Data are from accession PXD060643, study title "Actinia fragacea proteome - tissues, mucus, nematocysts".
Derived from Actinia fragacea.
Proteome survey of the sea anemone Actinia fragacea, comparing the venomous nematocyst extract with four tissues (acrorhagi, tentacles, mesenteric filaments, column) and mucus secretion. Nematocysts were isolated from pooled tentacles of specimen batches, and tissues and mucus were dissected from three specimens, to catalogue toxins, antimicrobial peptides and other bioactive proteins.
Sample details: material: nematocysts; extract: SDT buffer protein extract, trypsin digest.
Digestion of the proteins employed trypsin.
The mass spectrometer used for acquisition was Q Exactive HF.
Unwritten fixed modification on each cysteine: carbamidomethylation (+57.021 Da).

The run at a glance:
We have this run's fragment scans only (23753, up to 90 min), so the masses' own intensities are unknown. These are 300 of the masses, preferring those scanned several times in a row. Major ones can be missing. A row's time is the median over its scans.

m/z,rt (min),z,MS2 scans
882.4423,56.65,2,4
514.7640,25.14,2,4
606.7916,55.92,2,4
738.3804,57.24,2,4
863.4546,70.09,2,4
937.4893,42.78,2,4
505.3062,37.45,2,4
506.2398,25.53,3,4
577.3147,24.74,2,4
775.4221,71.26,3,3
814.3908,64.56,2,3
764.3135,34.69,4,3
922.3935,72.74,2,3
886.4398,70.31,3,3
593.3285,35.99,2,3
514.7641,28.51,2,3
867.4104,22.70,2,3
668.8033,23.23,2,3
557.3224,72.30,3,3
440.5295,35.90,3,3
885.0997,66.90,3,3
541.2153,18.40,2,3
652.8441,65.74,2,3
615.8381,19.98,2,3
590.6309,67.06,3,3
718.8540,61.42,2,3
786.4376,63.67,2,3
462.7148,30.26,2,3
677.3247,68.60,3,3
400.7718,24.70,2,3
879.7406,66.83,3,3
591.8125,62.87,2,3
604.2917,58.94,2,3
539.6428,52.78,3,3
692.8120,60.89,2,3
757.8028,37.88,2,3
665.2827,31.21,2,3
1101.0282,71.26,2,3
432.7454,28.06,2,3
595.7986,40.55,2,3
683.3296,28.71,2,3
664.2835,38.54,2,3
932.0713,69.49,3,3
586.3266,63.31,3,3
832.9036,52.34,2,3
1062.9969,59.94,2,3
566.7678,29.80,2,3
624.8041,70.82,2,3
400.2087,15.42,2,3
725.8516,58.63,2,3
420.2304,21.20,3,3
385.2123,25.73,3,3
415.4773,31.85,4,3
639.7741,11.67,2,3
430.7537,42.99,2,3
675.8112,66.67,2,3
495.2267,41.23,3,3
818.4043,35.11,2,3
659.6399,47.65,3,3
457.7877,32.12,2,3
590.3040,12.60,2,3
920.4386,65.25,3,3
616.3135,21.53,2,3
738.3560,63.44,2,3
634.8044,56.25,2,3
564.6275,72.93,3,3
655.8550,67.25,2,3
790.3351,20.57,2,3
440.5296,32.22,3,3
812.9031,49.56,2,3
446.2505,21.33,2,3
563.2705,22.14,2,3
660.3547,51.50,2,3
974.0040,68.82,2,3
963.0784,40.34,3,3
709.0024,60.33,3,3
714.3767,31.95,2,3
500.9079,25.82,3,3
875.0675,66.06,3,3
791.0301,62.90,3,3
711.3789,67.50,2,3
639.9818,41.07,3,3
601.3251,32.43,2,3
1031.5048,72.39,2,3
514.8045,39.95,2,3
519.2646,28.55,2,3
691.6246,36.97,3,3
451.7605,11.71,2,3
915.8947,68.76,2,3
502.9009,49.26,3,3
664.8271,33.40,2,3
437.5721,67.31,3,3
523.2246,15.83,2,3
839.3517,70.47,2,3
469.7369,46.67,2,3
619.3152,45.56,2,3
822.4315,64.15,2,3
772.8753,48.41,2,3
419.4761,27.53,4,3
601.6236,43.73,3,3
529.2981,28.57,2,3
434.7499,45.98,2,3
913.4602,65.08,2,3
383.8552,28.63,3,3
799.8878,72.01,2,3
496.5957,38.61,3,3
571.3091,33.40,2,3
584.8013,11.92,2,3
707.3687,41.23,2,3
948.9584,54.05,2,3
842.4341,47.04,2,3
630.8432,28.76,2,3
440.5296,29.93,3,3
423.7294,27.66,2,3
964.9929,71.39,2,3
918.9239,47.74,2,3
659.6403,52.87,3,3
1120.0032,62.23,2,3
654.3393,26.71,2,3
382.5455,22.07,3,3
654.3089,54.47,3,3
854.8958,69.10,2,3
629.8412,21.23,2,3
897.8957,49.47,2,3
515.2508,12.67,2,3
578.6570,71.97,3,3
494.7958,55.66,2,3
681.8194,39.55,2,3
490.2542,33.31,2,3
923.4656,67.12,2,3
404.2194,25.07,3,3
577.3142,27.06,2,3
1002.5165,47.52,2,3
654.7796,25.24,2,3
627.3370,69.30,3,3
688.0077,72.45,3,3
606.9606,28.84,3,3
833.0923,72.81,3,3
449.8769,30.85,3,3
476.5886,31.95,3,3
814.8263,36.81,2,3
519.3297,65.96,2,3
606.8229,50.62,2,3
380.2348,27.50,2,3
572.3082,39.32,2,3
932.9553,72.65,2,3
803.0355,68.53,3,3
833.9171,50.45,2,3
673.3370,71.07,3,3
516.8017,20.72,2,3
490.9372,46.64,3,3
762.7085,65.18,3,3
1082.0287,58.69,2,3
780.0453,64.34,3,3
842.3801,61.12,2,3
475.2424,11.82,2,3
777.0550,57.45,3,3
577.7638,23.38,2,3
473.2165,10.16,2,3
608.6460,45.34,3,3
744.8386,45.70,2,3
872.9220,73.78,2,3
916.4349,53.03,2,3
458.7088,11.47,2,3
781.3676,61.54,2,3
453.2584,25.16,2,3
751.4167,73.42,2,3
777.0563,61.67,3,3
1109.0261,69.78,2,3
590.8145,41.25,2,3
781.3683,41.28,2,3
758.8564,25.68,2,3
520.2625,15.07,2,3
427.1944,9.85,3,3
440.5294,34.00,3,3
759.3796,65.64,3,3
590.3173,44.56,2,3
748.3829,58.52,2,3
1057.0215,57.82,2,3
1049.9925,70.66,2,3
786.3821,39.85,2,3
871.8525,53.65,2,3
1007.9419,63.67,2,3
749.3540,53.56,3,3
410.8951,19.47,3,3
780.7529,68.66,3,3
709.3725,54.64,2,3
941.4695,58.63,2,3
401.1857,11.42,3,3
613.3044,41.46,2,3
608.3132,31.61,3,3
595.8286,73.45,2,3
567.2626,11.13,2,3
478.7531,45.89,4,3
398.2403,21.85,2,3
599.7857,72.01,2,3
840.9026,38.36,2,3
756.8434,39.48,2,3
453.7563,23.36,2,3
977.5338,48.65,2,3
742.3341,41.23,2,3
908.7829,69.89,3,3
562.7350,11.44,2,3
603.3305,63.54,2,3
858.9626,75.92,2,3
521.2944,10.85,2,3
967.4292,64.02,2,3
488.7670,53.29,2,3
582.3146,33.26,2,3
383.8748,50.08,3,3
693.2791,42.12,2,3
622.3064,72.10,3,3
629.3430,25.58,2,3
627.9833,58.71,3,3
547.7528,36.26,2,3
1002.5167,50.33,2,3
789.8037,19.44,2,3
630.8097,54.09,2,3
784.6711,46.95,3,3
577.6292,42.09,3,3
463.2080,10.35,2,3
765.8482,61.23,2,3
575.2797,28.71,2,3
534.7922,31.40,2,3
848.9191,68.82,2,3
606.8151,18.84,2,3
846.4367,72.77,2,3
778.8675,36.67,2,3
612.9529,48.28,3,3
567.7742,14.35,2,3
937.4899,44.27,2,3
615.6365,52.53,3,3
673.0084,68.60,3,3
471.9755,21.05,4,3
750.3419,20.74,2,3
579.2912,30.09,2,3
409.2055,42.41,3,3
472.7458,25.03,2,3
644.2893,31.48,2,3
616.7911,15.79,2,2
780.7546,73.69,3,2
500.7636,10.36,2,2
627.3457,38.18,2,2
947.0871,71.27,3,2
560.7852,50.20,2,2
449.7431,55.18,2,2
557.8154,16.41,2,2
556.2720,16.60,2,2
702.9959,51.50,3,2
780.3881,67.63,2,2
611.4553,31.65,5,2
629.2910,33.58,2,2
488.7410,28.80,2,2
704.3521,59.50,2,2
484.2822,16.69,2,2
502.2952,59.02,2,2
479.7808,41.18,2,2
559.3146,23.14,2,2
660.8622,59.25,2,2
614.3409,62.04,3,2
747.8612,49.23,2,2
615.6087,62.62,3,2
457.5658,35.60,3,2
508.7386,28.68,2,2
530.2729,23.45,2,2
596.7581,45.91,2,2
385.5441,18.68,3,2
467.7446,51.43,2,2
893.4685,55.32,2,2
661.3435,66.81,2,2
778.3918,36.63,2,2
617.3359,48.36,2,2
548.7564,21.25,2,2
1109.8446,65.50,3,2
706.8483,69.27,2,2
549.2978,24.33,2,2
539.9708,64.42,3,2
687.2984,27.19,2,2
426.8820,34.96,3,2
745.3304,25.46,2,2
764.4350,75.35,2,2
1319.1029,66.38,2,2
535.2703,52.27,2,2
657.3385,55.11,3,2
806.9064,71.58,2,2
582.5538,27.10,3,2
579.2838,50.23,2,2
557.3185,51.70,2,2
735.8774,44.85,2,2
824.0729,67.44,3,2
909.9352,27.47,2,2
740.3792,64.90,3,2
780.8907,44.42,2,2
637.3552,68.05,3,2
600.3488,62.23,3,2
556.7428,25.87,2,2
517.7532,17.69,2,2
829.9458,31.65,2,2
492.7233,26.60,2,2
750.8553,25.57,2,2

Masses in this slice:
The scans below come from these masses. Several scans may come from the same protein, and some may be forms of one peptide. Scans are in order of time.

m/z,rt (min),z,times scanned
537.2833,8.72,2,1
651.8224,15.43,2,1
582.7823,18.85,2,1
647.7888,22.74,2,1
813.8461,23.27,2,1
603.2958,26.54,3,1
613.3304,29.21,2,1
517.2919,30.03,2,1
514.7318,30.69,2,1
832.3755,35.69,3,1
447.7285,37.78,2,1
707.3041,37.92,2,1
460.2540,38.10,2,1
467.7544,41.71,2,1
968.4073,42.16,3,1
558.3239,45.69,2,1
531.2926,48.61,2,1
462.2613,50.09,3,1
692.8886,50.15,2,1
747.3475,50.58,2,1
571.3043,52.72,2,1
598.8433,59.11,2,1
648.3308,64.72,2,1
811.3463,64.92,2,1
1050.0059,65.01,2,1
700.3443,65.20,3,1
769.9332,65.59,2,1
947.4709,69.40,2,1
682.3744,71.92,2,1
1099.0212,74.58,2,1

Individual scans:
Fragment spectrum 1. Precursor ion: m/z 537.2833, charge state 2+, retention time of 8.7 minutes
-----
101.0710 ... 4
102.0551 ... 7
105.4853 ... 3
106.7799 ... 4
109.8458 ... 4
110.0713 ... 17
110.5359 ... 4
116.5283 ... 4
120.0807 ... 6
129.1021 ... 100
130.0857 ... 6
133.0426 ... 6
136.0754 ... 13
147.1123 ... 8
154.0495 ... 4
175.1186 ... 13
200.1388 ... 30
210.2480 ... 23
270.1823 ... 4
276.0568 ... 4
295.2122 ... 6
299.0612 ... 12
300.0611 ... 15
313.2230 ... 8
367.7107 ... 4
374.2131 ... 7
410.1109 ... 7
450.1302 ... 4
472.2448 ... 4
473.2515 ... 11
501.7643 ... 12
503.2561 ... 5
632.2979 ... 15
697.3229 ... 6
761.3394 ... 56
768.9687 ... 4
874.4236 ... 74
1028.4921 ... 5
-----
Peak assignments:
101.0710 Imm-Q
102.0551 Imm-E
175.1186 y1
200.1388 b2
295.2122 b3-H2O
313.2230 b3
374.2131 y3
501.7643 y8(2+)
503.2561 y4
632.2979 y5
761.3394 y6
874.4236 y7
Likeliest peptide: AKIEEEAQR
Confidence: very likely

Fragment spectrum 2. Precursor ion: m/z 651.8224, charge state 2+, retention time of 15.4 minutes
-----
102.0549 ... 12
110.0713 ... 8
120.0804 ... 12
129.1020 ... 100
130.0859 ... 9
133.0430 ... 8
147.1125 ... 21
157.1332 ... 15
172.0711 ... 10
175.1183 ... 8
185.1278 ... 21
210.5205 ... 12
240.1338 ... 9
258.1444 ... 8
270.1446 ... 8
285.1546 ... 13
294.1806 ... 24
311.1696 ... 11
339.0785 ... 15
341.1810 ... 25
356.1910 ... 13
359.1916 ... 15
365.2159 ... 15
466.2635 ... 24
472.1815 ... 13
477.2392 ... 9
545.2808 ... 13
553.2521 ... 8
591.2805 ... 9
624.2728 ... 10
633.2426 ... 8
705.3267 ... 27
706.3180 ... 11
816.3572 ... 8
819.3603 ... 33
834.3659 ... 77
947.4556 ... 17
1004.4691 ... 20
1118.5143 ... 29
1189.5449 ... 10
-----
Peak assignments:
102.0549 Imm-E
157.1332 a2
175.1183 y1
185.1278 b2
285.1546 internal NGI
356.1910 b4
477.2392 y5
591.2805 y6
705.3267 y7
816.3572 y8-H2O
834.3659 y8
947.4556 y9
1004.4691 y10
1118.5143 y11
1189.5449 y12
Likeliest peptide: IANGIENNSSGAR
Confidence: near certain
Protein: E3 ubiquitin-protein ligase UBR4-like isoform X1 (LOC116290180, A0A6P8HBM5, Actinia tenebrosa)

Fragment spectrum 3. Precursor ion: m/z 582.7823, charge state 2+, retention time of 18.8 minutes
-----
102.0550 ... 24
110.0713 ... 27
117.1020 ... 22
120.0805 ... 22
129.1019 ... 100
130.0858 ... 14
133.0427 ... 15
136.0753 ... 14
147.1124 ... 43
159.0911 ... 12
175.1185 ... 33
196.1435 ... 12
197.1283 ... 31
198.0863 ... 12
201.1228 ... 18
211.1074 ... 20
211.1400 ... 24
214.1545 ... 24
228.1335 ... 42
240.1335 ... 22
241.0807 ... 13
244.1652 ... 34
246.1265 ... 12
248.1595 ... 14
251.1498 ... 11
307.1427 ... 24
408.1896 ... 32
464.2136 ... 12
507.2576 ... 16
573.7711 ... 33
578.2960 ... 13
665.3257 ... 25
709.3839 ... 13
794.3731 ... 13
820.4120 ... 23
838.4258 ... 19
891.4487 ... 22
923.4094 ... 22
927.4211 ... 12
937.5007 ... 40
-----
Peak assignments:
102.0550 Imm-E
129.1019 y1-H2O
130.0858 y1-NH3
133.0427 Imm-C(cam)
147.1124 y1
214.1545 a2
307.1427 y2
408.1896 y3
507.2576 y4
573.7711 precursor-H2O(2+)
578.2960 y5
665.3257 y6
794.3731 y7
923.4094 y8
Likeliest peptide: QLEESAVTCK
Confidence: near certain
Protein: Uncharacterized protein LOC116296933 (LOC116296933, A0A6P8HWZ2, Actinia tenebrosa)

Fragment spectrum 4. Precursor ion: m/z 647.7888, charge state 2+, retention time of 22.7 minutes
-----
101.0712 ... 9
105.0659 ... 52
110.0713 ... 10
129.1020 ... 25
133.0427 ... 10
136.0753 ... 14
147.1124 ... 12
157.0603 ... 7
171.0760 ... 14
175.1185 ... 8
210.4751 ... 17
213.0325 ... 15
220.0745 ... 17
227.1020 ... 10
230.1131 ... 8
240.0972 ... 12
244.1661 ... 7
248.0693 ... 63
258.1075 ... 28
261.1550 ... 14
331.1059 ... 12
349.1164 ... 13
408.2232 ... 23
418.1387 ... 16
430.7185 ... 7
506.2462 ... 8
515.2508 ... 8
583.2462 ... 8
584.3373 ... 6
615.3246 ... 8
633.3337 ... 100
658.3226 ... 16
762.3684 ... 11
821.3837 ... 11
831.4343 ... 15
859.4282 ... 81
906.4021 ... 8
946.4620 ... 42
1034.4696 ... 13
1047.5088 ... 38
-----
Peak assignments:
101.0712 Imm-Q
129.1020 y1-H2O
133.0427 Imm-C(cam)
147.1124 y1
220.0745 a2
227.1020 internal PE
248.0693 b2
261.1550 y3
331.1059 b3-H2O
349.1164 b3
408.2232 y4
418.1387 b4-H2O
515.2508 y10-H2O(2+)
633.3337 y6
762.3684 y7
859.4282 y8
946.4620 y9
1047.5088 y10
Likeliest peptide: SCTSPEPQFGGK
Confidence: near certain
Protein: Uncharacterized protein LOC116292757 (LOC116292757, A0A6P8HHW8, Actinia tenebrosa)

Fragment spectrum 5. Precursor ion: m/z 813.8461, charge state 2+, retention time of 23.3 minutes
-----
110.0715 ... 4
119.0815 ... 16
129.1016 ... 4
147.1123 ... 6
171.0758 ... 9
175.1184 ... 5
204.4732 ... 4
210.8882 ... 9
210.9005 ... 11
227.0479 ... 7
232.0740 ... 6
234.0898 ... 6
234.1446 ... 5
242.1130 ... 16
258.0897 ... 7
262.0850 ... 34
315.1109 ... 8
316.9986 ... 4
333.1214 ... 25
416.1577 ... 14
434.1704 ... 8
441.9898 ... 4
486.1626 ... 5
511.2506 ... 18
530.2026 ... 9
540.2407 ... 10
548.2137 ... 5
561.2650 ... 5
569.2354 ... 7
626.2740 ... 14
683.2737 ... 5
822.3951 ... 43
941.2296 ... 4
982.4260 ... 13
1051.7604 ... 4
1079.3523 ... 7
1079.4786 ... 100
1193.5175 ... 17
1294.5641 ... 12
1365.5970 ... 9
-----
Peak assignments:
129.1016 y1-H2O
147.1123 y1
232.0740 internal CA
234.0898 a2
234.1446 y2
258.0897 internal PC
262.0850 b2
315.1109 b3-H2O
333.1214 b3
416.1577 b4-H2O
434.1704 b4
511.2506 y5
530.2026 b5-H2O
540.2407 y10(2+)
548.2137 b5
569.2354 internal PCPVD
626.2740 y6
822.3951 y8
982.4260 y9
1079.4786 y10
1193.5175 y11
1294.5641 y12
1365.5970 y13
Likeliest peptide: TCATNPCPVDGGYSK
Confidence: near certain
Protein: Uncharacterized protein LOC116292757 (LOC116292757, A0A6P8HHW8, Actinia tenebrosa)

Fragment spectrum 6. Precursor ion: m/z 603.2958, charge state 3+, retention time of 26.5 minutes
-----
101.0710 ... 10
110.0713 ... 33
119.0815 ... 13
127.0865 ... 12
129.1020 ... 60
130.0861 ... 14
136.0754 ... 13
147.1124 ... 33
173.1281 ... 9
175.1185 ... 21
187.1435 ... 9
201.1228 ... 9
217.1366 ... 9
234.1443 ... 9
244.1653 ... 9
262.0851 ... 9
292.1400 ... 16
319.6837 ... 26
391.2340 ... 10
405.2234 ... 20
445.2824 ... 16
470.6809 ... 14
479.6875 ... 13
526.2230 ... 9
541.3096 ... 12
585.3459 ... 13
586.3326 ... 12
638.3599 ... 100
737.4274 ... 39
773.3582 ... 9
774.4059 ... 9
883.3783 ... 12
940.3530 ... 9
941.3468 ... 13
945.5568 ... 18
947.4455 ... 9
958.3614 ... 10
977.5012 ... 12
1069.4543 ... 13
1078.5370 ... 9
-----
Peak assignments:
101.0710 Imm-Q
110.0713 Imm-H
127.0865 a2
129.1020 y1-H2O
130.0861 y1-NH3
147.1124 y1
173.1281 internal LS-CO
201.1228 internal LS
234.1443 y2
292.1400 internal PGH
319.6837 y6(2+)
405.2234 internal PGHL
526.2230 b5
541.3096 y5
638.3599 y6
737.4274 y7
940.3530 b9-H2O
941.3468 b9-NH3
958.3614 b9
Likeliest peptide: GPNQEGCNTIVPGHLSK
Confidence: very likely
Protein: Uncharacterized protein LOC116292757 (LOC116292757, A0A6P8HHW8, Actinia tenebrosa)

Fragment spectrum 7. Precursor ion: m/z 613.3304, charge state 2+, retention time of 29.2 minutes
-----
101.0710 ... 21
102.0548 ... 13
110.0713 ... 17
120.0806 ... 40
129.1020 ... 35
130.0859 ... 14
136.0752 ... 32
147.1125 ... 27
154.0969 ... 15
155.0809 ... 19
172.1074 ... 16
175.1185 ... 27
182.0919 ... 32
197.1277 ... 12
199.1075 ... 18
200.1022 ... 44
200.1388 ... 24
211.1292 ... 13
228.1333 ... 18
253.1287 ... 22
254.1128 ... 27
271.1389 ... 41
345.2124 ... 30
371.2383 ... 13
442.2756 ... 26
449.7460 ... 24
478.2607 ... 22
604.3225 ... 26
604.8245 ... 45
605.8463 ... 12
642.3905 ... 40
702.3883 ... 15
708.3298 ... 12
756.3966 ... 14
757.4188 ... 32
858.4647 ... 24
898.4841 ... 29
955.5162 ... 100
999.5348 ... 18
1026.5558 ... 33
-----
Peak assignments:
101.0710 a1
172.1074 a2
175.1185 y1
182.0919 b2-H2O
197.1277 internal PV
199.1075 internal PT
200.1022 b2
253.1287 b3-H2O
254.1128 b3-NH3
271.1389 b3
371.2383 y3
442.2756 y4
478.2607 y9(2+)
604.3225 precursor-H2O(2+)
642.3905 y6
757.4188 y7
858.4647 y8
955.5162 y9
1026.5558 y10
Likeliest peptide: QAAPTDSIAPVR
Confidence: near certain
Protein: Uncharacterized protein LOC116290605 isoform X1 (LOC116290605, A0A6P8HLL6, Actinia tenebrosa)

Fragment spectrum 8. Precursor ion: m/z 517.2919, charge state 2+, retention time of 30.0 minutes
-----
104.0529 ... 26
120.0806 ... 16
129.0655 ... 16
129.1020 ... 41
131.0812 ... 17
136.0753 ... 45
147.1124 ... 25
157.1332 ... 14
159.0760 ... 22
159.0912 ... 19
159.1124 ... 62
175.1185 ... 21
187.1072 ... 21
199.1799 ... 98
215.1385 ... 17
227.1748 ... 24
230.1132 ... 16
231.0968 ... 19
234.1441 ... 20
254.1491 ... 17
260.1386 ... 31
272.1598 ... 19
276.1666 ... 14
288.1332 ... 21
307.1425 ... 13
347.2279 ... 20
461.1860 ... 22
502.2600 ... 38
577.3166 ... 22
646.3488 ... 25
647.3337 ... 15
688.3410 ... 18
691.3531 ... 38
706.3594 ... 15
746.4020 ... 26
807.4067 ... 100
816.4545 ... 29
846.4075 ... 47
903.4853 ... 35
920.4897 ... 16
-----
Peak assignments:
129.1020 y1-H2O
147.1124 y1
199.1799 a2
227.1748 b2
234.1441 y2
347.2279 y3
461.1860 internal TETE
577.3166 y5
706.3594 y6
807.4067 y7
920.4897 y8
Likeliest peptide: LLTETEISK
Confidence: near certain
Protein: Uncharacterized protein LOC116292779 (LOC116292779, A0A6P8HHY8, Actinia tenebrosa)

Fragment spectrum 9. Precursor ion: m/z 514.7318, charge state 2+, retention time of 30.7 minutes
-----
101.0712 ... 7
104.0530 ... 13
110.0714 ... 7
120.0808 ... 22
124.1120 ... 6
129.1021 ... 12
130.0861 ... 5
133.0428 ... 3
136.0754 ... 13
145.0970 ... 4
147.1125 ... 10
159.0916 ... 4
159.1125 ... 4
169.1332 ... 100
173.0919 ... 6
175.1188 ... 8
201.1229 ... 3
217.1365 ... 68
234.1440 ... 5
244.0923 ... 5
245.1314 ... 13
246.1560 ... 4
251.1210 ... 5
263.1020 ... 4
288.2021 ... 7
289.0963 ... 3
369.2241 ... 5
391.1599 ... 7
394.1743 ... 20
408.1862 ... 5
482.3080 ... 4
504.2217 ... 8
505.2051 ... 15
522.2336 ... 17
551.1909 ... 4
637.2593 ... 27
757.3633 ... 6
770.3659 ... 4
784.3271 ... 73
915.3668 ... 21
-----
Peak assignments:
104.0530 Imm-M
120.0808 Imm-F
129.1021 y1-H2O
130.0861 y1-NH3
147.1125 y1
263.1020 b2
391.1599 y3-NH3
408.1862 y3
504.2217 y4-H2O
505.2051 y4-NH3
522.2336 y4
Likeliest peptide: FDIMNM[Oxidation]NK
Confidence: likely

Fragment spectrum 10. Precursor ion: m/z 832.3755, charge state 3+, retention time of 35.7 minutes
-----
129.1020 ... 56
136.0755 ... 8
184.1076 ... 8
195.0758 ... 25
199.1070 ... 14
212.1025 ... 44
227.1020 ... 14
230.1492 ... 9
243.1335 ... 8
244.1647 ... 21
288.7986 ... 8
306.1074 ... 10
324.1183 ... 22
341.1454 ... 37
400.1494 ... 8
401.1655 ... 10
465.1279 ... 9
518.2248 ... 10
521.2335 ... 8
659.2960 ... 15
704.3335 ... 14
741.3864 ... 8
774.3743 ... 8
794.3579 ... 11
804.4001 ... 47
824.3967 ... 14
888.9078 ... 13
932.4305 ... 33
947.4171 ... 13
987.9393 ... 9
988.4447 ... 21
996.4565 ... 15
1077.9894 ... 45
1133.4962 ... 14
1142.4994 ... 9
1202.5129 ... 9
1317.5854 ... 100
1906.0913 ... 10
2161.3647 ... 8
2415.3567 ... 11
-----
Peak assignments:
129.1020 y1-H2O
136.0755 Imm-Y
184.1076 a2
195.0758 b2-NH3
199.1070 internal PE-CO
212.1025 b2
227.1020 internal PE
230.1492 internal TK
244.1647 y2
324.1183 b3-NH3
341.1454 b3
518.2248 internal PEYQ
659.2960 y11(2+)
704.3335 y6
794.3579 y20(3+)
824.3967 y14(2+)
888.9078 y15(2+)
932.4305 y16(2+)
947.4171 y8
987.9393 y17-NH3(2+)
996.4565 y17(2+)
1077.9894 y18(2+)
1133.4962 y9
1142.4994 y19(2+)
1202.5129 y10-H2O
1317.5854 y11
Likeliest peptide: NPEYQSETTKPSWNEMTNNPK
Confidence: near certain
Protein: a variant or close relative of Uncharacterized protein LOC116292779 (LOC116292779, A0A6P8HHY8, Actinia tenebrosa)

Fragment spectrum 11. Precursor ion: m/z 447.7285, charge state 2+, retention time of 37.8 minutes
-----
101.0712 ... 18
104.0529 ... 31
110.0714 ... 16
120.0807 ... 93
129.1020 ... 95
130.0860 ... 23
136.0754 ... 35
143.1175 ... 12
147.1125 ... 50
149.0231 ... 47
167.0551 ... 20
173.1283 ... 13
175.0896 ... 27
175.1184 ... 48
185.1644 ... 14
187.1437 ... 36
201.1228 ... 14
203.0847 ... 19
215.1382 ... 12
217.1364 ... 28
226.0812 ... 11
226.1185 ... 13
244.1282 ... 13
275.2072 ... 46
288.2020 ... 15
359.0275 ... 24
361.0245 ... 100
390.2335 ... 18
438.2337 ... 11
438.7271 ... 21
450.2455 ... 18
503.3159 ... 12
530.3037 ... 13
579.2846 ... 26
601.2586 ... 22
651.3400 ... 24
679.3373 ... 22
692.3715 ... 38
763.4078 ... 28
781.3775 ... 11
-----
Peak assignments:
101.0712 Imm-Q
104.0529 Imm-M
120.0807 Imm-F
175.0896 a2
175.1184 y1
203.0847 b2
438.7271 precursor-H2O(2+)
450.2455 y3
579.2846 y4
692.3715 y5
763.4078 y6
Likeliest peptide: MALEFQR
Confidence: near certain
Protein: protein-tyrosine-phosphatase (LOC116287967, A0A6P8H512, Actinia tenebrosa)

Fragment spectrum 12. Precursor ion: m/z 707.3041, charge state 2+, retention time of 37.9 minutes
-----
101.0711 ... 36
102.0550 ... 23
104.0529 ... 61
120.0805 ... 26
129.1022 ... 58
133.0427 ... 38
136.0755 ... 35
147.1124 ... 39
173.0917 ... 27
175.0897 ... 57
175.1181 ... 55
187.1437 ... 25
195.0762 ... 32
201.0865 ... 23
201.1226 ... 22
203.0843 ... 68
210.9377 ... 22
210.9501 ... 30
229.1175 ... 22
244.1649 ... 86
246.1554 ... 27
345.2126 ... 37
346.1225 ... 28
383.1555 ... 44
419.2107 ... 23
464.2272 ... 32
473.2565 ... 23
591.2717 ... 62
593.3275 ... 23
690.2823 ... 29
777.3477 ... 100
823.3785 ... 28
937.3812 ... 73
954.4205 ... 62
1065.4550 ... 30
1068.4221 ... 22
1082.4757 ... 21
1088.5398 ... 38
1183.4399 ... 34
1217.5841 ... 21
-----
Peak assignments:
101.0711 Imm-Q
102.0550 Imm-E
104.0529 Imm-M
120.0805 Imm-F
129.1022 y1-H2O
147.1124 y1
175.0897 a2
203.0843 b2
244.1649 y2
345.2126 y3
593.3275 y5
823.3785 y7
954.4205 y8
1065.4550 y9-NH3
1082.4757 y9
Likeliest peptide: MAEQMDDTFTPK
Confidence: near certain
Protein: Uncharacterized protein LOC116292757 (LOC116292757, A0A6P8HHW8, Actinia tenebrosa)

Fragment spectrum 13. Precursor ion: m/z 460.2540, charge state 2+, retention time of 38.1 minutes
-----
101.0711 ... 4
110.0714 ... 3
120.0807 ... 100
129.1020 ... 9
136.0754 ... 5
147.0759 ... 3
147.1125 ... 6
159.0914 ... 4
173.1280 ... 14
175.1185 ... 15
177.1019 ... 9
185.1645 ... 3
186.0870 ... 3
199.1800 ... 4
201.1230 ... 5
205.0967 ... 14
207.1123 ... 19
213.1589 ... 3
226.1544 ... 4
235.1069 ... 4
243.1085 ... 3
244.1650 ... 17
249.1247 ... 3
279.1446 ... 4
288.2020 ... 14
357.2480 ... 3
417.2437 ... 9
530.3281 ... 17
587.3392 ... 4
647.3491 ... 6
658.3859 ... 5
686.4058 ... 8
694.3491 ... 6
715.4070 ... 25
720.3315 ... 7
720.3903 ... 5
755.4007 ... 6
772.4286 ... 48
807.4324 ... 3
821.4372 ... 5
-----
Peak assignments:
101.0711 Imm-Q
120.0807 Imm-F
175.1185 y1
177.1019 a2
186.0870 internal GQ
205.0967 b2
243.1085 internal GGQ
288.2020 y2
417.2437 y3
530.3281 y4
658.3859 y5
715.4070 y6
755.4007 y7-NH3
772.4286 y7
Likeliest peptide: FGGQLELR
Confidence: near certain
Protein: Uncharacterized protein LOC116292779 (LOC116292779, A0A6P8HHY8, Actinia tenebrosa)

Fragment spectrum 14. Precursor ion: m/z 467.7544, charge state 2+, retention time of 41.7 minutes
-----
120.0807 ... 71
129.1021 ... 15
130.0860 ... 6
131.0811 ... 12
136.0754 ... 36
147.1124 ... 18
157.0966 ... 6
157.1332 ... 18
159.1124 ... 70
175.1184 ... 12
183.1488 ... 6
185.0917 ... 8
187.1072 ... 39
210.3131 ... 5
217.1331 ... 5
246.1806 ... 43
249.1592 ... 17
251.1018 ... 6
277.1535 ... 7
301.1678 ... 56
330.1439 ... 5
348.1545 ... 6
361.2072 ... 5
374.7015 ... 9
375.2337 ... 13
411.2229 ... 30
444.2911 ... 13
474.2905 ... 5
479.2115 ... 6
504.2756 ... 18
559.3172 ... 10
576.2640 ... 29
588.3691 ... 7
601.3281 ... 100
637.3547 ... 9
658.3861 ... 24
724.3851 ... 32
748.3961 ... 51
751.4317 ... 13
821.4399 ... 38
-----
Peak assignments:
120.0807 Imm-F
159.1124 a2
175.1184 y1
187.1072 b2
301.1678 y5(2+)
374.7015 y6(2+)
375.2337 y3
504.2756 y4
601.3281 y5
748.3961 y6
Likeliest peptide: SVFPESLR
Confidence: near certain
Protein: Uncharacterized protein LOC116292757 (LOC116292757, A0A6P8HHW8, Actinia tenebrosa)

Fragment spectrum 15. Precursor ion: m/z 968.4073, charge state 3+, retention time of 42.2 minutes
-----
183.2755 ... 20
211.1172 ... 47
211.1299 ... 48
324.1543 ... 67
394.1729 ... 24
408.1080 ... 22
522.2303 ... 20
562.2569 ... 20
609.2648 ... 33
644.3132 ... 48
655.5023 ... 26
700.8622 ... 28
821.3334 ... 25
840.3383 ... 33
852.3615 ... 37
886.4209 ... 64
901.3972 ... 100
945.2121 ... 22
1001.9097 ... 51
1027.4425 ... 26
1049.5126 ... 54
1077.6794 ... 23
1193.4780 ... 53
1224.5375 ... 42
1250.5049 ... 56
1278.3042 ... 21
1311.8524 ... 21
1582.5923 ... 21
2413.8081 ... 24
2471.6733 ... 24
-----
Peak assignments:
324.1543 internal PPE
394.1729 y3
522.2303 y4
609.2648 y5
644.3132 b6
840.3383 y15(2+)
852.3615 y7
901.3972 b8
1001.9097 y18(2+)
1193.4780 y10
1224.5375 b11
1250.5049 y11
Likeliest peptide: KACVNAPCPPEPSNMGPDEGWSQCSK
Confidence: very likely
Protein: Uncharacterized protein LOC116292757 (LOC116292757, A0A6P8HHW8, Actinia tenebrosa)

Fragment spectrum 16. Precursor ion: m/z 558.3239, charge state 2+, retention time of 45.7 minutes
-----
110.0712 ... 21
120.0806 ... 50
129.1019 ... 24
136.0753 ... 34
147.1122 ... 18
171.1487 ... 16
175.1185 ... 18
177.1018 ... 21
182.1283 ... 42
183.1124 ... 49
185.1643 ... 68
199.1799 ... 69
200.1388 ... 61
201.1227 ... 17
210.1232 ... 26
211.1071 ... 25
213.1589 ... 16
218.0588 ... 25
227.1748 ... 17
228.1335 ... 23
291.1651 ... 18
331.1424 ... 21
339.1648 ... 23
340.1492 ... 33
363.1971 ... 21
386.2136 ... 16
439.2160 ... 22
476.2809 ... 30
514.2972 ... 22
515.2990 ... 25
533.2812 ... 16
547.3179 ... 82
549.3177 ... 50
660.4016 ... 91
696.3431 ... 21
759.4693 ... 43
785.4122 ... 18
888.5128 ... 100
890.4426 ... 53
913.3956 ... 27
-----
Peak assignments:
175.1185 y1
185.1643 internal VL-CO
200.1388 a2
210.1232 b2-H2O
211.1071 b2-NH3
213.1589 internal VL
228.1335 b2
339.1648 b3-H2O
340.1492 b3-NH3
363.1971 y3
439.2160 b4-NH3
476.2809 y4
547.3179 y5
549.3177 precursor-H2O(2+)
660.4016 y6
759.4693 y7
888.5128 y8
Likeliest peptide: QVEVLALTSR
Confidence: near certain
Protein: Ornithine aminotransferase (LOC116303457, A0A6P8IRH7, Actinia tenebrosa)

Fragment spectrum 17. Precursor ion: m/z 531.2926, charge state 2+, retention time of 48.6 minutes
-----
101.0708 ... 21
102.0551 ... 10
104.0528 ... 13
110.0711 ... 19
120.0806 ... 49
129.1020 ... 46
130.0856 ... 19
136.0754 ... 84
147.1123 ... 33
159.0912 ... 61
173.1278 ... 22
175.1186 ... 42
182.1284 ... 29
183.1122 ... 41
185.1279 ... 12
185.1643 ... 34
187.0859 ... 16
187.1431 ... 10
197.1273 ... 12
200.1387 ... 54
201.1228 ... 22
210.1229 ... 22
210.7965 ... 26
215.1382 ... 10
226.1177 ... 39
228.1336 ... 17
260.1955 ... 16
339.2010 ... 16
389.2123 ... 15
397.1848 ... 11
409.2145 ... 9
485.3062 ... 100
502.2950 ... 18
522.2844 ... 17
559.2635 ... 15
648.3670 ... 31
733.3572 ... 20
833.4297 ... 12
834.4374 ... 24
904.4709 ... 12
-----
Peak assignments:
101.0708 a1
129.1020 y1-H2O
130.0856 y1-NH3
136.0754 Imm-Y
147.1123 y1
159.0912 Imm-W
200.1387 a2
210.1229 b2-H2O
226.1177 internal PQ
228.1336 b2
260.1955 y2
339.2010 internal PQL
397.1848 b3-NH3
409.2145 y6-NH3(2+)
485.3062 y4
522.2844 precursor-H2O(2+)
559.2635 b4-H2O
648.3670 y5
834.4374 y6
Likeliest peptide: QVWYPQLK
Confidence: near certain
Protein: Uncharacterized protein LOC116292757 (LOC116292757, A0A6P8HHW8, Actinia tenebrosa)

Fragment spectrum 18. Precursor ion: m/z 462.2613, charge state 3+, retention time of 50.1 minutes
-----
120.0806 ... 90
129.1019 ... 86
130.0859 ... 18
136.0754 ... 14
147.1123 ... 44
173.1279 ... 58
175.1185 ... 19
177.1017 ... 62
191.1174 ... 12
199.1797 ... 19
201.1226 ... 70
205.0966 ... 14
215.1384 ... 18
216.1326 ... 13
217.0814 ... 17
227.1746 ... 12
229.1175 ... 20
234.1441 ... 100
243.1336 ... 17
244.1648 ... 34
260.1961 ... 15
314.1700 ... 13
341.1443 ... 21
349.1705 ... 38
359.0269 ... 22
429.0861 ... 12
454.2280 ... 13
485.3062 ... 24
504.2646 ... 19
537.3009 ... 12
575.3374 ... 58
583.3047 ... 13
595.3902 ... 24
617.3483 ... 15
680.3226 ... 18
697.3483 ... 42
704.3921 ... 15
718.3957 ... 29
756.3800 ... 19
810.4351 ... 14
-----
Peak assignments:
129.1019 y1-H2O
130.0859 y1-NH3
147.1123 y1
201.1226 a2
216.1326 y2-H2O
229.1175 b2
234.1441 y2
341.1443 internal PEN
349.1705 y3
454.2280 internal PENI
575.3374 y5
583.3047 b5
680.3226 b6-NH3
697.3483 b6
810.4351 b7
Likeliest peptide: DLKPENILLDSK
Confidence: near certain
Protein: Serine/threonine-protein kinase Sgk1-like isoform X1 (LOC116294059, A0A6P8HQR3, Actinia tenebrosa)

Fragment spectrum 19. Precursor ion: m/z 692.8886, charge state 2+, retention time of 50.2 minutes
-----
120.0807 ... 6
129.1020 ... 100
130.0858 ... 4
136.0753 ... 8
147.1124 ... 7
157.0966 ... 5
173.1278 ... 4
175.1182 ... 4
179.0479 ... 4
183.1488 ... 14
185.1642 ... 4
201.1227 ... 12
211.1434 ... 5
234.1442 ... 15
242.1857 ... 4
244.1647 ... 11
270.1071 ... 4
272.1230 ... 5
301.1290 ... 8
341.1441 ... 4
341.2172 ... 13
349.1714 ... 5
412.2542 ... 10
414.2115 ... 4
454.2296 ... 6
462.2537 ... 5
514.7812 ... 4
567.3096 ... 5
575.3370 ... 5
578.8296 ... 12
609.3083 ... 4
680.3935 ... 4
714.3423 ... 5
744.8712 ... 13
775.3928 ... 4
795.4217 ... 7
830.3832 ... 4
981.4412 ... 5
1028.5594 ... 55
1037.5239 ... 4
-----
The same neutral mass as scan 18, at another charge and at about the same time. The peaks in common include that scan's y1, y2, y3 and y5.
Peak assignments:
129.1020 y1-H2O
130.0858 y1-NH3
147.1124 y1
201.1227 a2
234.1442 y2
341.1441 internal PEN
341.2172 internal NIL
349.1714 y3
454.2296 internal PENI
462.2537 y4
514.7812 y9(2+)
567.3096 b10-H2O(2+)
575.3370 y5
578.8296 y10(2+)
680.3935 internal PENILL
1028.5594 y9
Likeliest peptide: DLKPENILLDSK
Confidence: near certain
Protein: Serine/threonine-protein kinase Sgk1-like isoform X1 (LOC116294059, A0A6P8HQR3, Actinia tenebrosa)

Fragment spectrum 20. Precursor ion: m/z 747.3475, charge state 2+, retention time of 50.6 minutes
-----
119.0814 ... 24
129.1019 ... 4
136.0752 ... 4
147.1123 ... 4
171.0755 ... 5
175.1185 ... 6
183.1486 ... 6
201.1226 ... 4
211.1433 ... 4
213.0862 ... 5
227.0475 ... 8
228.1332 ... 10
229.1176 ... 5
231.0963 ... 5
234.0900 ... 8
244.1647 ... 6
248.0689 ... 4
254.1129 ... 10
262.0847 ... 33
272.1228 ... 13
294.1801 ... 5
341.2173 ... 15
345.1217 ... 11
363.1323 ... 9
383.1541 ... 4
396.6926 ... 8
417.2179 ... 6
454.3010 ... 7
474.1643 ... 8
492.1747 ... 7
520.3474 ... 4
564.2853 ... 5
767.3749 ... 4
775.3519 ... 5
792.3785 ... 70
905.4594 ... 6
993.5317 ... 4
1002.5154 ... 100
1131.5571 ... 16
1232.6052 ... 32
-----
Peak assignments:
175.1185 y1
183.1486 internal PI-CO
211.1433 internal PI
213.0862 internal TE-H2O
231.0963 internal TE
234.0900 a2
262.0847 b2
345.1217 b3-H2O
363.1323 b3
396.6926 y7(2+)
417.2179 y4
474.1643 b4-H2O
492.1747 b4
564.2853 y5
775.3519 y7-NH3
792.3785 y7
905.4594 y8
1002.5154 y9
1131.5571 y10
1232.6052 y11
Likeliest peptide: TCTEPIPMFGGQR
Confidence: near certain
Protein: Uncharacterized protein LOC116292757 (LOC116292757, A0A6P8HHW8, Actinia tenebrosa)

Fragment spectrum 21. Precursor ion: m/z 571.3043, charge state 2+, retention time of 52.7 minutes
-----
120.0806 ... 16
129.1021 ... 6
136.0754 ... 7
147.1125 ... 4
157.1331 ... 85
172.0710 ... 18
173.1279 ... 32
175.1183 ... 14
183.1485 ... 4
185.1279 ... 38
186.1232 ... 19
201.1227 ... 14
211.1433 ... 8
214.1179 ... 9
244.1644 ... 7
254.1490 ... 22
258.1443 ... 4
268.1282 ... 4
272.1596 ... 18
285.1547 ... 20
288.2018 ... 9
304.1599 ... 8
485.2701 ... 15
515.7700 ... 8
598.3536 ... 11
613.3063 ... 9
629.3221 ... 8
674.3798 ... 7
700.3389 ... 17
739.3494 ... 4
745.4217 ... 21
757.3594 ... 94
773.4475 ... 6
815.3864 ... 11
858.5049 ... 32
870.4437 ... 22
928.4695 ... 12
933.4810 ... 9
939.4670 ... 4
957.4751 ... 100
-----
Peak assignments:
120.0806 Imm-F
136.0754 Imm-Y
157.1331 a2
173.1279 internal IS-CO
175.1183 y1
185.1279 b2
201.1227 internal IS
244.1644 a3
254.1490 b3-H2O
258.1443 internal SLG
272.1596 b3
613.3063 y4
700.3389 y5
739.3494 y6-H2O
757.3594 y6
870.4437 y7
939.4670 y8-H2O
957.4751 y8
Likeliest peptide: AISLGSFQYR
Confidence: near certain
Protein: Uncharacterized protein LOC116292757 (LOC116292757, A0A6P8HHW8, Actinia tenebrosa)
Apparently also in the isolation window: NGIIFIGPSPK [z=2] - y1 147.1125, b2 172.0710, b3 285.1547, y5 485.2701, y6 598.3536, y7 745.4217, y8 858.5049

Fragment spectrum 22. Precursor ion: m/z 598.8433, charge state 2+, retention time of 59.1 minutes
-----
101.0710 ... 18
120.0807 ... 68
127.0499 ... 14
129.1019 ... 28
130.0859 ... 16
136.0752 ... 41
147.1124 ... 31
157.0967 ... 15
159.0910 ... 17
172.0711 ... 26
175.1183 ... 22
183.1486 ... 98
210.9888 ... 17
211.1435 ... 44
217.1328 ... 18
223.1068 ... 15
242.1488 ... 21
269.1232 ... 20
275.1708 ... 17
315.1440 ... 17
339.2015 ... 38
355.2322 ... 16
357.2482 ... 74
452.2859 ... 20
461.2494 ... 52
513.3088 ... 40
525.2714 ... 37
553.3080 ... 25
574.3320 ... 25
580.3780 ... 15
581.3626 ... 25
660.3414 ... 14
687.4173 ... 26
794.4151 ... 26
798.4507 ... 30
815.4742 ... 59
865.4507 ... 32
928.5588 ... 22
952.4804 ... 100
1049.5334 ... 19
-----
Peak assignments:
101.0710 Imm-Q
129.1019 y1-H2O
130.0859 y1-NH3
147.1124 y1
159.0910 Imm-W
172.0711 b2
269.1232 b3
275.1708 y2
339.2015 internal PIQ
355.2322 internal IQI
452.2859 internal PIQI
461.2494 y3
513.3088 y8(2+)
574.3320 y4
687.4173 y5
798.4507 y6-NH3
815.4742 y6
928.5588 y7
Likeliest peptide: GNPIQIIWQK
Confidence: near certain
Protein: Uncharacterized protein LOC116305849 (LOC116305849, A0A6P8J0I3, Actinia tenebrosa)

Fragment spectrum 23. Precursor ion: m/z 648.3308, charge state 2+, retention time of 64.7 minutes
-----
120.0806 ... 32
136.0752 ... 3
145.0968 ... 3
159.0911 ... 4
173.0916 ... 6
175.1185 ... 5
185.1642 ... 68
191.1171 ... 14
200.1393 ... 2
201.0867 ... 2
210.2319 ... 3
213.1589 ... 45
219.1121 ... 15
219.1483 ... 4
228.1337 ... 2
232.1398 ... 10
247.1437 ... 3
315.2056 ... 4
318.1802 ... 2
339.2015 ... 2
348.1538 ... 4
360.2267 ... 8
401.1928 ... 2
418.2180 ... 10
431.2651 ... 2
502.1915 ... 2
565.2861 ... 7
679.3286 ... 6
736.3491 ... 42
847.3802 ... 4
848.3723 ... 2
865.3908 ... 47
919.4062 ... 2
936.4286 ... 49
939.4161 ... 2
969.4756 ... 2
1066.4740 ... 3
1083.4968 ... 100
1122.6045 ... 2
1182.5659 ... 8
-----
Peak assignments:
120.0806 Imm-F
159.0911 Imm-W
173.0916 internal AE-CO
175.1185 y1
185.1642 a2
191.1171 internal FA-CO
201.0867 internal AE
213.1589 b2
219.1121 internal FA
219.1483 internal VF-CO
232.1398 y2
247.1437 internal VF
318.1802 internal VFA
348.1538 internal FAE
360.2267 b3
401.1928 y3-NH3
418.2180 y3
431.2651 b4
565.2861 y4
679.3286 y5
736.3491 y6
847.3802 y7-H2O
848.3723 y7-NH3
865.3908 y7
919.4062 y8-NH3
936.4286 y8
1066.4740 y9-NH3
1083.4968 y9
1182.5659 y10
Likeliest peptide: IVFAEGNFWGR
Confidence: near certain
Protein: Ornithine aminotransferase (LOC116303457, A0A6P8IRH7, Actinia tenebrosa)

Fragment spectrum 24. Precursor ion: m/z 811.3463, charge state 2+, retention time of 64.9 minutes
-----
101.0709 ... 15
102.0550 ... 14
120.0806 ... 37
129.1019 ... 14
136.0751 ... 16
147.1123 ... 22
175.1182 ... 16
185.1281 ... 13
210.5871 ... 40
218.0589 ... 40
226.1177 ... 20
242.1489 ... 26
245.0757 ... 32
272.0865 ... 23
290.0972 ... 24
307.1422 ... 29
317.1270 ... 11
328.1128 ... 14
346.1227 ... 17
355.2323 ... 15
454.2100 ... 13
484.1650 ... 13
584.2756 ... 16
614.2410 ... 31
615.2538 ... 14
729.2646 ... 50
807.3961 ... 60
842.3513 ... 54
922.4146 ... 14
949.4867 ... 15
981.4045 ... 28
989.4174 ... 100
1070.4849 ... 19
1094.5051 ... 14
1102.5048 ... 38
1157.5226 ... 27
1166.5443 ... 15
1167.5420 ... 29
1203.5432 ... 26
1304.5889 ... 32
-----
Peak assignments:
102.0550 Imm-E
120.0806 Imm-F
129.1019 y1-H2O
147.1123 y1
245.0757 internal DE
272.0865 b3-H2O
290.0972 b3
307.1422 y2
328.1128 internal DET-H2O
346.1227 internal DET
454.2100 y3
614.2410 y4
615.2538 b6-H2O
729.2646 y5
842.3513 y6
989.4174 y7
1102.5048 y8
1203.5432 y9
Likeliest peptide: SSDETLFIDCFCK
Confidence: near certain
Protein: E3 ubiquitin-protein ligase UBR4-like isoform X1 (LOC116290180, A0A6P8HBM5, Actinia tenebrosa)

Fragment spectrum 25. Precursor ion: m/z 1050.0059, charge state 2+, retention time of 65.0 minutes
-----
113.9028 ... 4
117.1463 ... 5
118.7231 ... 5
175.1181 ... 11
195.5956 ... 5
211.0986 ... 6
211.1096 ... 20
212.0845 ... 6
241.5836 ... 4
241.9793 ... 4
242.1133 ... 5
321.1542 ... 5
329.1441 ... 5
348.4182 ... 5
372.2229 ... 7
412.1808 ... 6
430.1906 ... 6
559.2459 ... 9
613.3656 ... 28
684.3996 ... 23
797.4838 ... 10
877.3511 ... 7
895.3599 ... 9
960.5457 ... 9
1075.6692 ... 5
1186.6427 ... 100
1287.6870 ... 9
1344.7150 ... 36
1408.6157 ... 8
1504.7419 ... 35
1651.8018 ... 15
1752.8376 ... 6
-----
Peak assignments:
175.1181 y1
242.1133 b3-H2O
329.1441 b4-H2O
430.1906 b5-H2O
613.3656 y5
684.3996 y6
797.4838 y7
895.3599 b9-H2O
960.5457 y8
1186.6427 y10
1287.6870 y11
1344.7150 y12
1504.7419 y13
1651.8018 y14
1752.8376 y15
Likeliest peptide: GTTSTFCGTPEYLAPEVLR
Confidence: near certain
Protein: Serine/threonine-protein kinase Sgk1-like isoform X1 (LOC116294059, A0A6P8HQR3, Actinia tenebrosa)

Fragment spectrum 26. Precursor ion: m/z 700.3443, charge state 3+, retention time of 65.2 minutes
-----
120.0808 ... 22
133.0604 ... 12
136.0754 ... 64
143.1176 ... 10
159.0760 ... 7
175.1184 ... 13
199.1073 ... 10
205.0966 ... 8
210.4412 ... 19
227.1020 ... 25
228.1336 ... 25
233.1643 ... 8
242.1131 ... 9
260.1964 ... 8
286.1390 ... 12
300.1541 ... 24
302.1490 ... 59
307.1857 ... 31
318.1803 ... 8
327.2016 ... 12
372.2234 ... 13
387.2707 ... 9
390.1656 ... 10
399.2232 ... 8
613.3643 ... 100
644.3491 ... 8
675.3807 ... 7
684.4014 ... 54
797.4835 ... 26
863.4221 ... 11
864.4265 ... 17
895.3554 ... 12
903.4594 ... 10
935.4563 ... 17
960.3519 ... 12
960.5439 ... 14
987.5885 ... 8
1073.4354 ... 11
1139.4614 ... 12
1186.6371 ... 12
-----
The same neutral mass as scan 25, in a different charge state and at about the same time. Shared peaks include that scan's y1, y5, y6, y7, y8 and y10.
Peak assignments:
120.0808 Imm-F
136.0754 Imm-Y
159.0760 b2
175.1184 y1
199.1073 internal TP
227.1020 internal PE
242.1131 b3-H2O
307.1857 y5(2+)
387.2707 y3
390.1656 internal PEY
613.3643 y5
644.3491 y11(2+)
684.4014 y6
797.4835 y7
895.3554 b9-H2O
960.5439 y8
1139.4614 b11
1186.6371 y10
Likeliest peptide: GTTSTFCGTPEYLAPEVLR
Confidence: near certain
Protein: Serine/threonine-protein kinase Sgk1-like isoform X1 (LOC116294059, A0A6P8HQR3, Actinia tenebrosa)

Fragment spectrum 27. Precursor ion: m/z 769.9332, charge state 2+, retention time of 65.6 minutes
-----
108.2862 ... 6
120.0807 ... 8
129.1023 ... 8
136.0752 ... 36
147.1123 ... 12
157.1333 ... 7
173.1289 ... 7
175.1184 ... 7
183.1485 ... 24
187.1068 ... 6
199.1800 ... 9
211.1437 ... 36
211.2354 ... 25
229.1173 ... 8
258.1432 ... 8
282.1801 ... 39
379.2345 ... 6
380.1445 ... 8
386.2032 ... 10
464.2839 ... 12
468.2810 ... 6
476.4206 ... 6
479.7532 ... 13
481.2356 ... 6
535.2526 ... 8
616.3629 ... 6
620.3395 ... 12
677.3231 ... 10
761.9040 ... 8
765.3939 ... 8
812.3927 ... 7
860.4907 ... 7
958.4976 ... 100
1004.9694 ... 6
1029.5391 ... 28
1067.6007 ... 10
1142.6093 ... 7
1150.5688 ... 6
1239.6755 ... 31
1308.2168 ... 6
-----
Peak assignments:
129.1023 y1-H2O
147.1123 y1
183.1485 internal LP-CO
187.1068 b2
211.1437 internal LP
229.1173 internal EV
282.1801 b3-H2O
379.2345 b4-H2O
479.7532 y9(2+)
535.2526 y4
620.3395 y12(2+)
677.3231 y6
958.4976 y9
1029.5391 y10
1142.6093 y11
1239.6755 y12
Likeliest peptide: VSLPLAPALAACEVK
Confidence: near certain
Protein: Thymidine phosphorylase (LOC116289908, A0A6P8HJD7, Actinia tenebrosa)

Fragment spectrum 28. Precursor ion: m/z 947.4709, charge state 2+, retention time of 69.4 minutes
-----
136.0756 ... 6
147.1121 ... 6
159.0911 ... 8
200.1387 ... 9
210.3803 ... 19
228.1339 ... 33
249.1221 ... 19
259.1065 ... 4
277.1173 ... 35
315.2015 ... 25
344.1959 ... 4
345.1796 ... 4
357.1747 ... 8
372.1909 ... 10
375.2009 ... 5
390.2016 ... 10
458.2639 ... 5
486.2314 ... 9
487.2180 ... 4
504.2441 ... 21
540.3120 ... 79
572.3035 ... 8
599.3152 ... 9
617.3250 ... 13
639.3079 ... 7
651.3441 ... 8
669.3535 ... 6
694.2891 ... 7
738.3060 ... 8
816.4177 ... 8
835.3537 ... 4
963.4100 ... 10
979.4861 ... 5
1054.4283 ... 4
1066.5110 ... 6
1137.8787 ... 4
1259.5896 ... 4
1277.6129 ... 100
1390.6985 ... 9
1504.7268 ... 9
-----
Peak assignments:
136.0756 Imm-Y
147.1121 y1
200.1387 y2-H2O
228.1339 internal IN
249.1221 a2
259.1065 b2-H2O
277.1173 b2
315.2015 y3
372.1909 b3-H2O
375.2009 internal FIN
390.2016 b3
486.2314 b4-H2O
487.2180 b4-NH3
504.2441 b4
540.3120 y6
599.3152 b5-H2O
617.3250 b5
639.3079 y12(2+)
651.3441 y7-H2O
669.3535 y7
738.3060 internal PNSYFE
816.4177 y8
979.4861 y9
1066.5110 y10
1259.5896 y12-H2O
1277.6129 y12
1390.6985 y13
1504.7268 y14
Likeliest peptide: EFINLPNSYFEPGAPAK
Confidence: near certain
Protein: Uncharacterized protein LOC116292779 (LOC116292779, A0A6P8HHY8, Actinia tenebrosa)

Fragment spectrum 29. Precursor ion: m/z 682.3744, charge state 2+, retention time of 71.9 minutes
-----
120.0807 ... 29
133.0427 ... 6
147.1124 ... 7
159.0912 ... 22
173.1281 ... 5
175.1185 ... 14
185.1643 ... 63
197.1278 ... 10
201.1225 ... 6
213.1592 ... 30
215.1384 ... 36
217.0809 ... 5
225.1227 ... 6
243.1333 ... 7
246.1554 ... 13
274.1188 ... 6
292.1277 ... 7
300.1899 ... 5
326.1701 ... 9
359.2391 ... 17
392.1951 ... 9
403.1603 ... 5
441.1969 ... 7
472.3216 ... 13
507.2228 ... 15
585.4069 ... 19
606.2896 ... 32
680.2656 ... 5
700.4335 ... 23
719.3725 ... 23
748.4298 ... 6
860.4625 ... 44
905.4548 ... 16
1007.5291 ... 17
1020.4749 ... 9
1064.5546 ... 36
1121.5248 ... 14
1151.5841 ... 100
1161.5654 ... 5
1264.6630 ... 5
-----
Peak assignments:
120.0807 Imm-F
133.0427 Imm-C(cam)
173.1281 internal LS-CO
175.1185 y1
185.1643 a2
201.1225 internal LS
213.1592 b2
246.1554 y2
274.1188 internal SGF-H2O
292.1277 internal SGF
300.1899 b3
359.2391 y3
472.3216 y4
585.4069 y5
700.4335 y6
860.4625 y7
1007.5291 y8
1064.5546 y9
1151.5841 y10
1264.6630 y11
Likeliest peptide: VLSGFCDLILAR
Confidence: near certain
Protein: ornithine carbamoyltransferase (LOC116304249, A0A6P8ISF1, Actinia tenebrosa)
Apparently also in the isolation window: ELTDWIVDNMK [z=2] - y1 147.1124, b2 243.1333, y3 392.1951, y4 507.2228, y5 606.2896, y6 719.3725, y7 905.4548, y8 1020.4749, y9 1121.5248

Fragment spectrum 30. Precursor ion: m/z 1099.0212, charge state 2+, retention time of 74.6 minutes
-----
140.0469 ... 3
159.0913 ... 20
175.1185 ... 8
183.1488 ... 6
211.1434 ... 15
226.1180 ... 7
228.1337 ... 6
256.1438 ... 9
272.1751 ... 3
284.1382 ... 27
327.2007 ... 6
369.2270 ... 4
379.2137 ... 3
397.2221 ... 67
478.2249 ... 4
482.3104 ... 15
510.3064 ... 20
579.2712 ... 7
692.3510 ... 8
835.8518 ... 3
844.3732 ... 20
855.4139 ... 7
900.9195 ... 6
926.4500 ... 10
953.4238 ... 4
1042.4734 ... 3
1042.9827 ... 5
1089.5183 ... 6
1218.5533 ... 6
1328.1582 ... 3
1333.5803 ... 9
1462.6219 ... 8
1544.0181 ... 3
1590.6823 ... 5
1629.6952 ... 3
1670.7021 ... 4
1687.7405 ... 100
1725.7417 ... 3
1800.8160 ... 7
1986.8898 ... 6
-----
Peak assignments: nothing assigned
Likeliest peptide: no confident match

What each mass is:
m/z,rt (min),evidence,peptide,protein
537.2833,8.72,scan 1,AKIEEEAQR,-
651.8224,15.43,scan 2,IANGIENNSSGAR,E3 ubiquitin-protein ligase UBR4-like isoform X1 (A0A6P8HBM5)
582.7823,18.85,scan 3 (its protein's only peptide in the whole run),QLEESAVTCK,Uncharacterized protein LOC116296933 (A0A6P8HWZ2) (rests on one peptide)
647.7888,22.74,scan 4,SCTSPEPQFGGK,Uncharacterized protein LOC116292757 (A0A6P8HHW8)
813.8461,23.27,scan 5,TCATNPCPVDGGYSK,Uncharacterized protein LOC116292757 (A0A6P8HHW8)
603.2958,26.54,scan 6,GPNQEGCNTIVPGHLSK,Uncharacterized protein LOC116292757 (A0A6P8HHW8)
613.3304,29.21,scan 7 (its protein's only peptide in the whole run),QAAPTDSIAPVR,Uncharacterized protein LOC116290605 isoform X1 (A0A6P8HLL6) (rests on one peptide)
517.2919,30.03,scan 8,LLTETEISK,Uncharacterized protein LOC116292779 (A0A6P8HHY8)
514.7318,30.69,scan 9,FDIMNM[Oxidation]NK (uncertain),-
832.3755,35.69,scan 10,NPEYQSETTKPSWNEMTNNPK,a variant or close relative of Uncharacterized protein LOC116292779 (A0A6P8HHY8)
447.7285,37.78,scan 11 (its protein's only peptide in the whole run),MALEFQR,protein-tyrosine-phosphatase (A0A6P8H512) (rests on one peptide)
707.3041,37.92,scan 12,MAEQMDDTFTPK,Uncharacterized protein LOC116292757 (A0A6P8HHW8)
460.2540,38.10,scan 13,FGGQLELR,Uncharacterized protein LOC116292779 (A0A6P8HHY8)
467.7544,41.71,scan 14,SVFPESLR,Uncharacterized protein LOC116292757 (A0A6P8HHW8)
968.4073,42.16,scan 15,KACVNAPCPPEPSNMGPDEGWSQCSK,Uncharacterized protein LOC116292757 (A0A6P8HHW8)
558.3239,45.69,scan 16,QVEVLALTSR,Ornithine aminotransferase (A0A6P8IRH7)
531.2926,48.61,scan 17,QVWYPQLK,Uncharacterized protein LOC116292757 (A0A6P8HHW8)
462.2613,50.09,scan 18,DLKPENILLDSK,Serine/threonine-protein kinase Sgk1-like isoform X1 (A0A6P8HQR3)
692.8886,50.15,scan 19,DLKPENILLDSK,Serine/threonine-protein kinase Sgk1-like isoform X1 (A0A6P8HQR3)
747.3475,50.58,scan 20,TCTEPIPMFGGQR,Uncharacterized protein LOC116292757 (A0A6P8HHW8)
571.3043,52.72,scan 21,AISLGSFQYR,Uncharacterized protein LOC116292757 (A0A6P8HHW8)
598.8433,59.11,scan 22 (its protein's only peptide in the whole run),GNPIQIIWQK,Uncharacterized protein LOC116305849 (A0A6P8J0I3) (rests on one peptide)
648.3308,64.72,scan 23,IVFAEGNFWGR,Ornithine aminotransferase (A0A6P8IRH7)
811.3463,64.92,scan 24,SSDETLFIDCFCK,E3 ubiquitin-protein ligase UBR4-like isoform X1 (A0A6P8HBM5)
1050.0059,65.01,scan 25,GTTSTFCGTPEYLAPEVLR,Serine/threonine-protein kinase Sgk1-like isoform X1 (A0A6P8HQR3)
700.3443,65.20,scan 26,GTTSTFCGTPEYLAPEVLR,Serine/threonine-protein kinase Sgk1-like isoform X1 (A0A6P8HQR3)
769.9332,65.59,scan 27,VSLPLAPALAACEVK,Thymidine phosphorylase (A0A6P8HJD7)
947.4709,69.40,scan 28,EFINLPNSYFEPGAPAK,Uncharacterized protein LOC116292779 (A0A6P8HHY8)
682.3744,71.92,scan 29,VLSGFCDLILAR,ornithine carbamoyltransferase (A0A6P8ISF1)
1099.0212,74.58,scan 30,no label,-

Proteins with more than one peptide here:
- Scans 2 and 24: 2 peptides of E3 ubiquitin-protein ligase UBR4-like isoform X1 (LOC116290180, A0A6P8HBM5, Actinia tenebrosa). These scans cover residues 2046-2071 of its 2584 residues.
- Scans 4, 5, 6, 12, 14, 15, 17, 20 and 21: 9 peptides of Uncharacterized protein LOC116292757 (LOC116292757, A0A6P8HHW8, Actinia tenebrosa). These scans cover residues 663-674, 823-839, 979-986, 1070-1077, 1643-1654, 1957-1982, 2006-2020, 2041-2053 and 2188-2197 of its 2524 residues.
- Scans 8, 10, 13 and 28: 4 peptides of Uncharacterized protein LOC116292779 (LOC116292779, A0A6P8HHY8, Actinia tenebrosa) or of its close relatives.
- Scans 16 and 23: 2 peptides of Ornithine aminotransferase (LOC116303457, A0A6P8IRH7, Actinia tenebrosa). These scans cover residues 97-106 and 163-173 of its 433 residues.
- Scans 18, 19, 25 and 26: 2 peptides of Serine/threonine-protein kinase Sgk1-like isoform X1 (LOC116294059, A0A6P8HQR3, Actinia tenebrosa). These scans cover residues 284-295 and 314-332 of its 496 residues.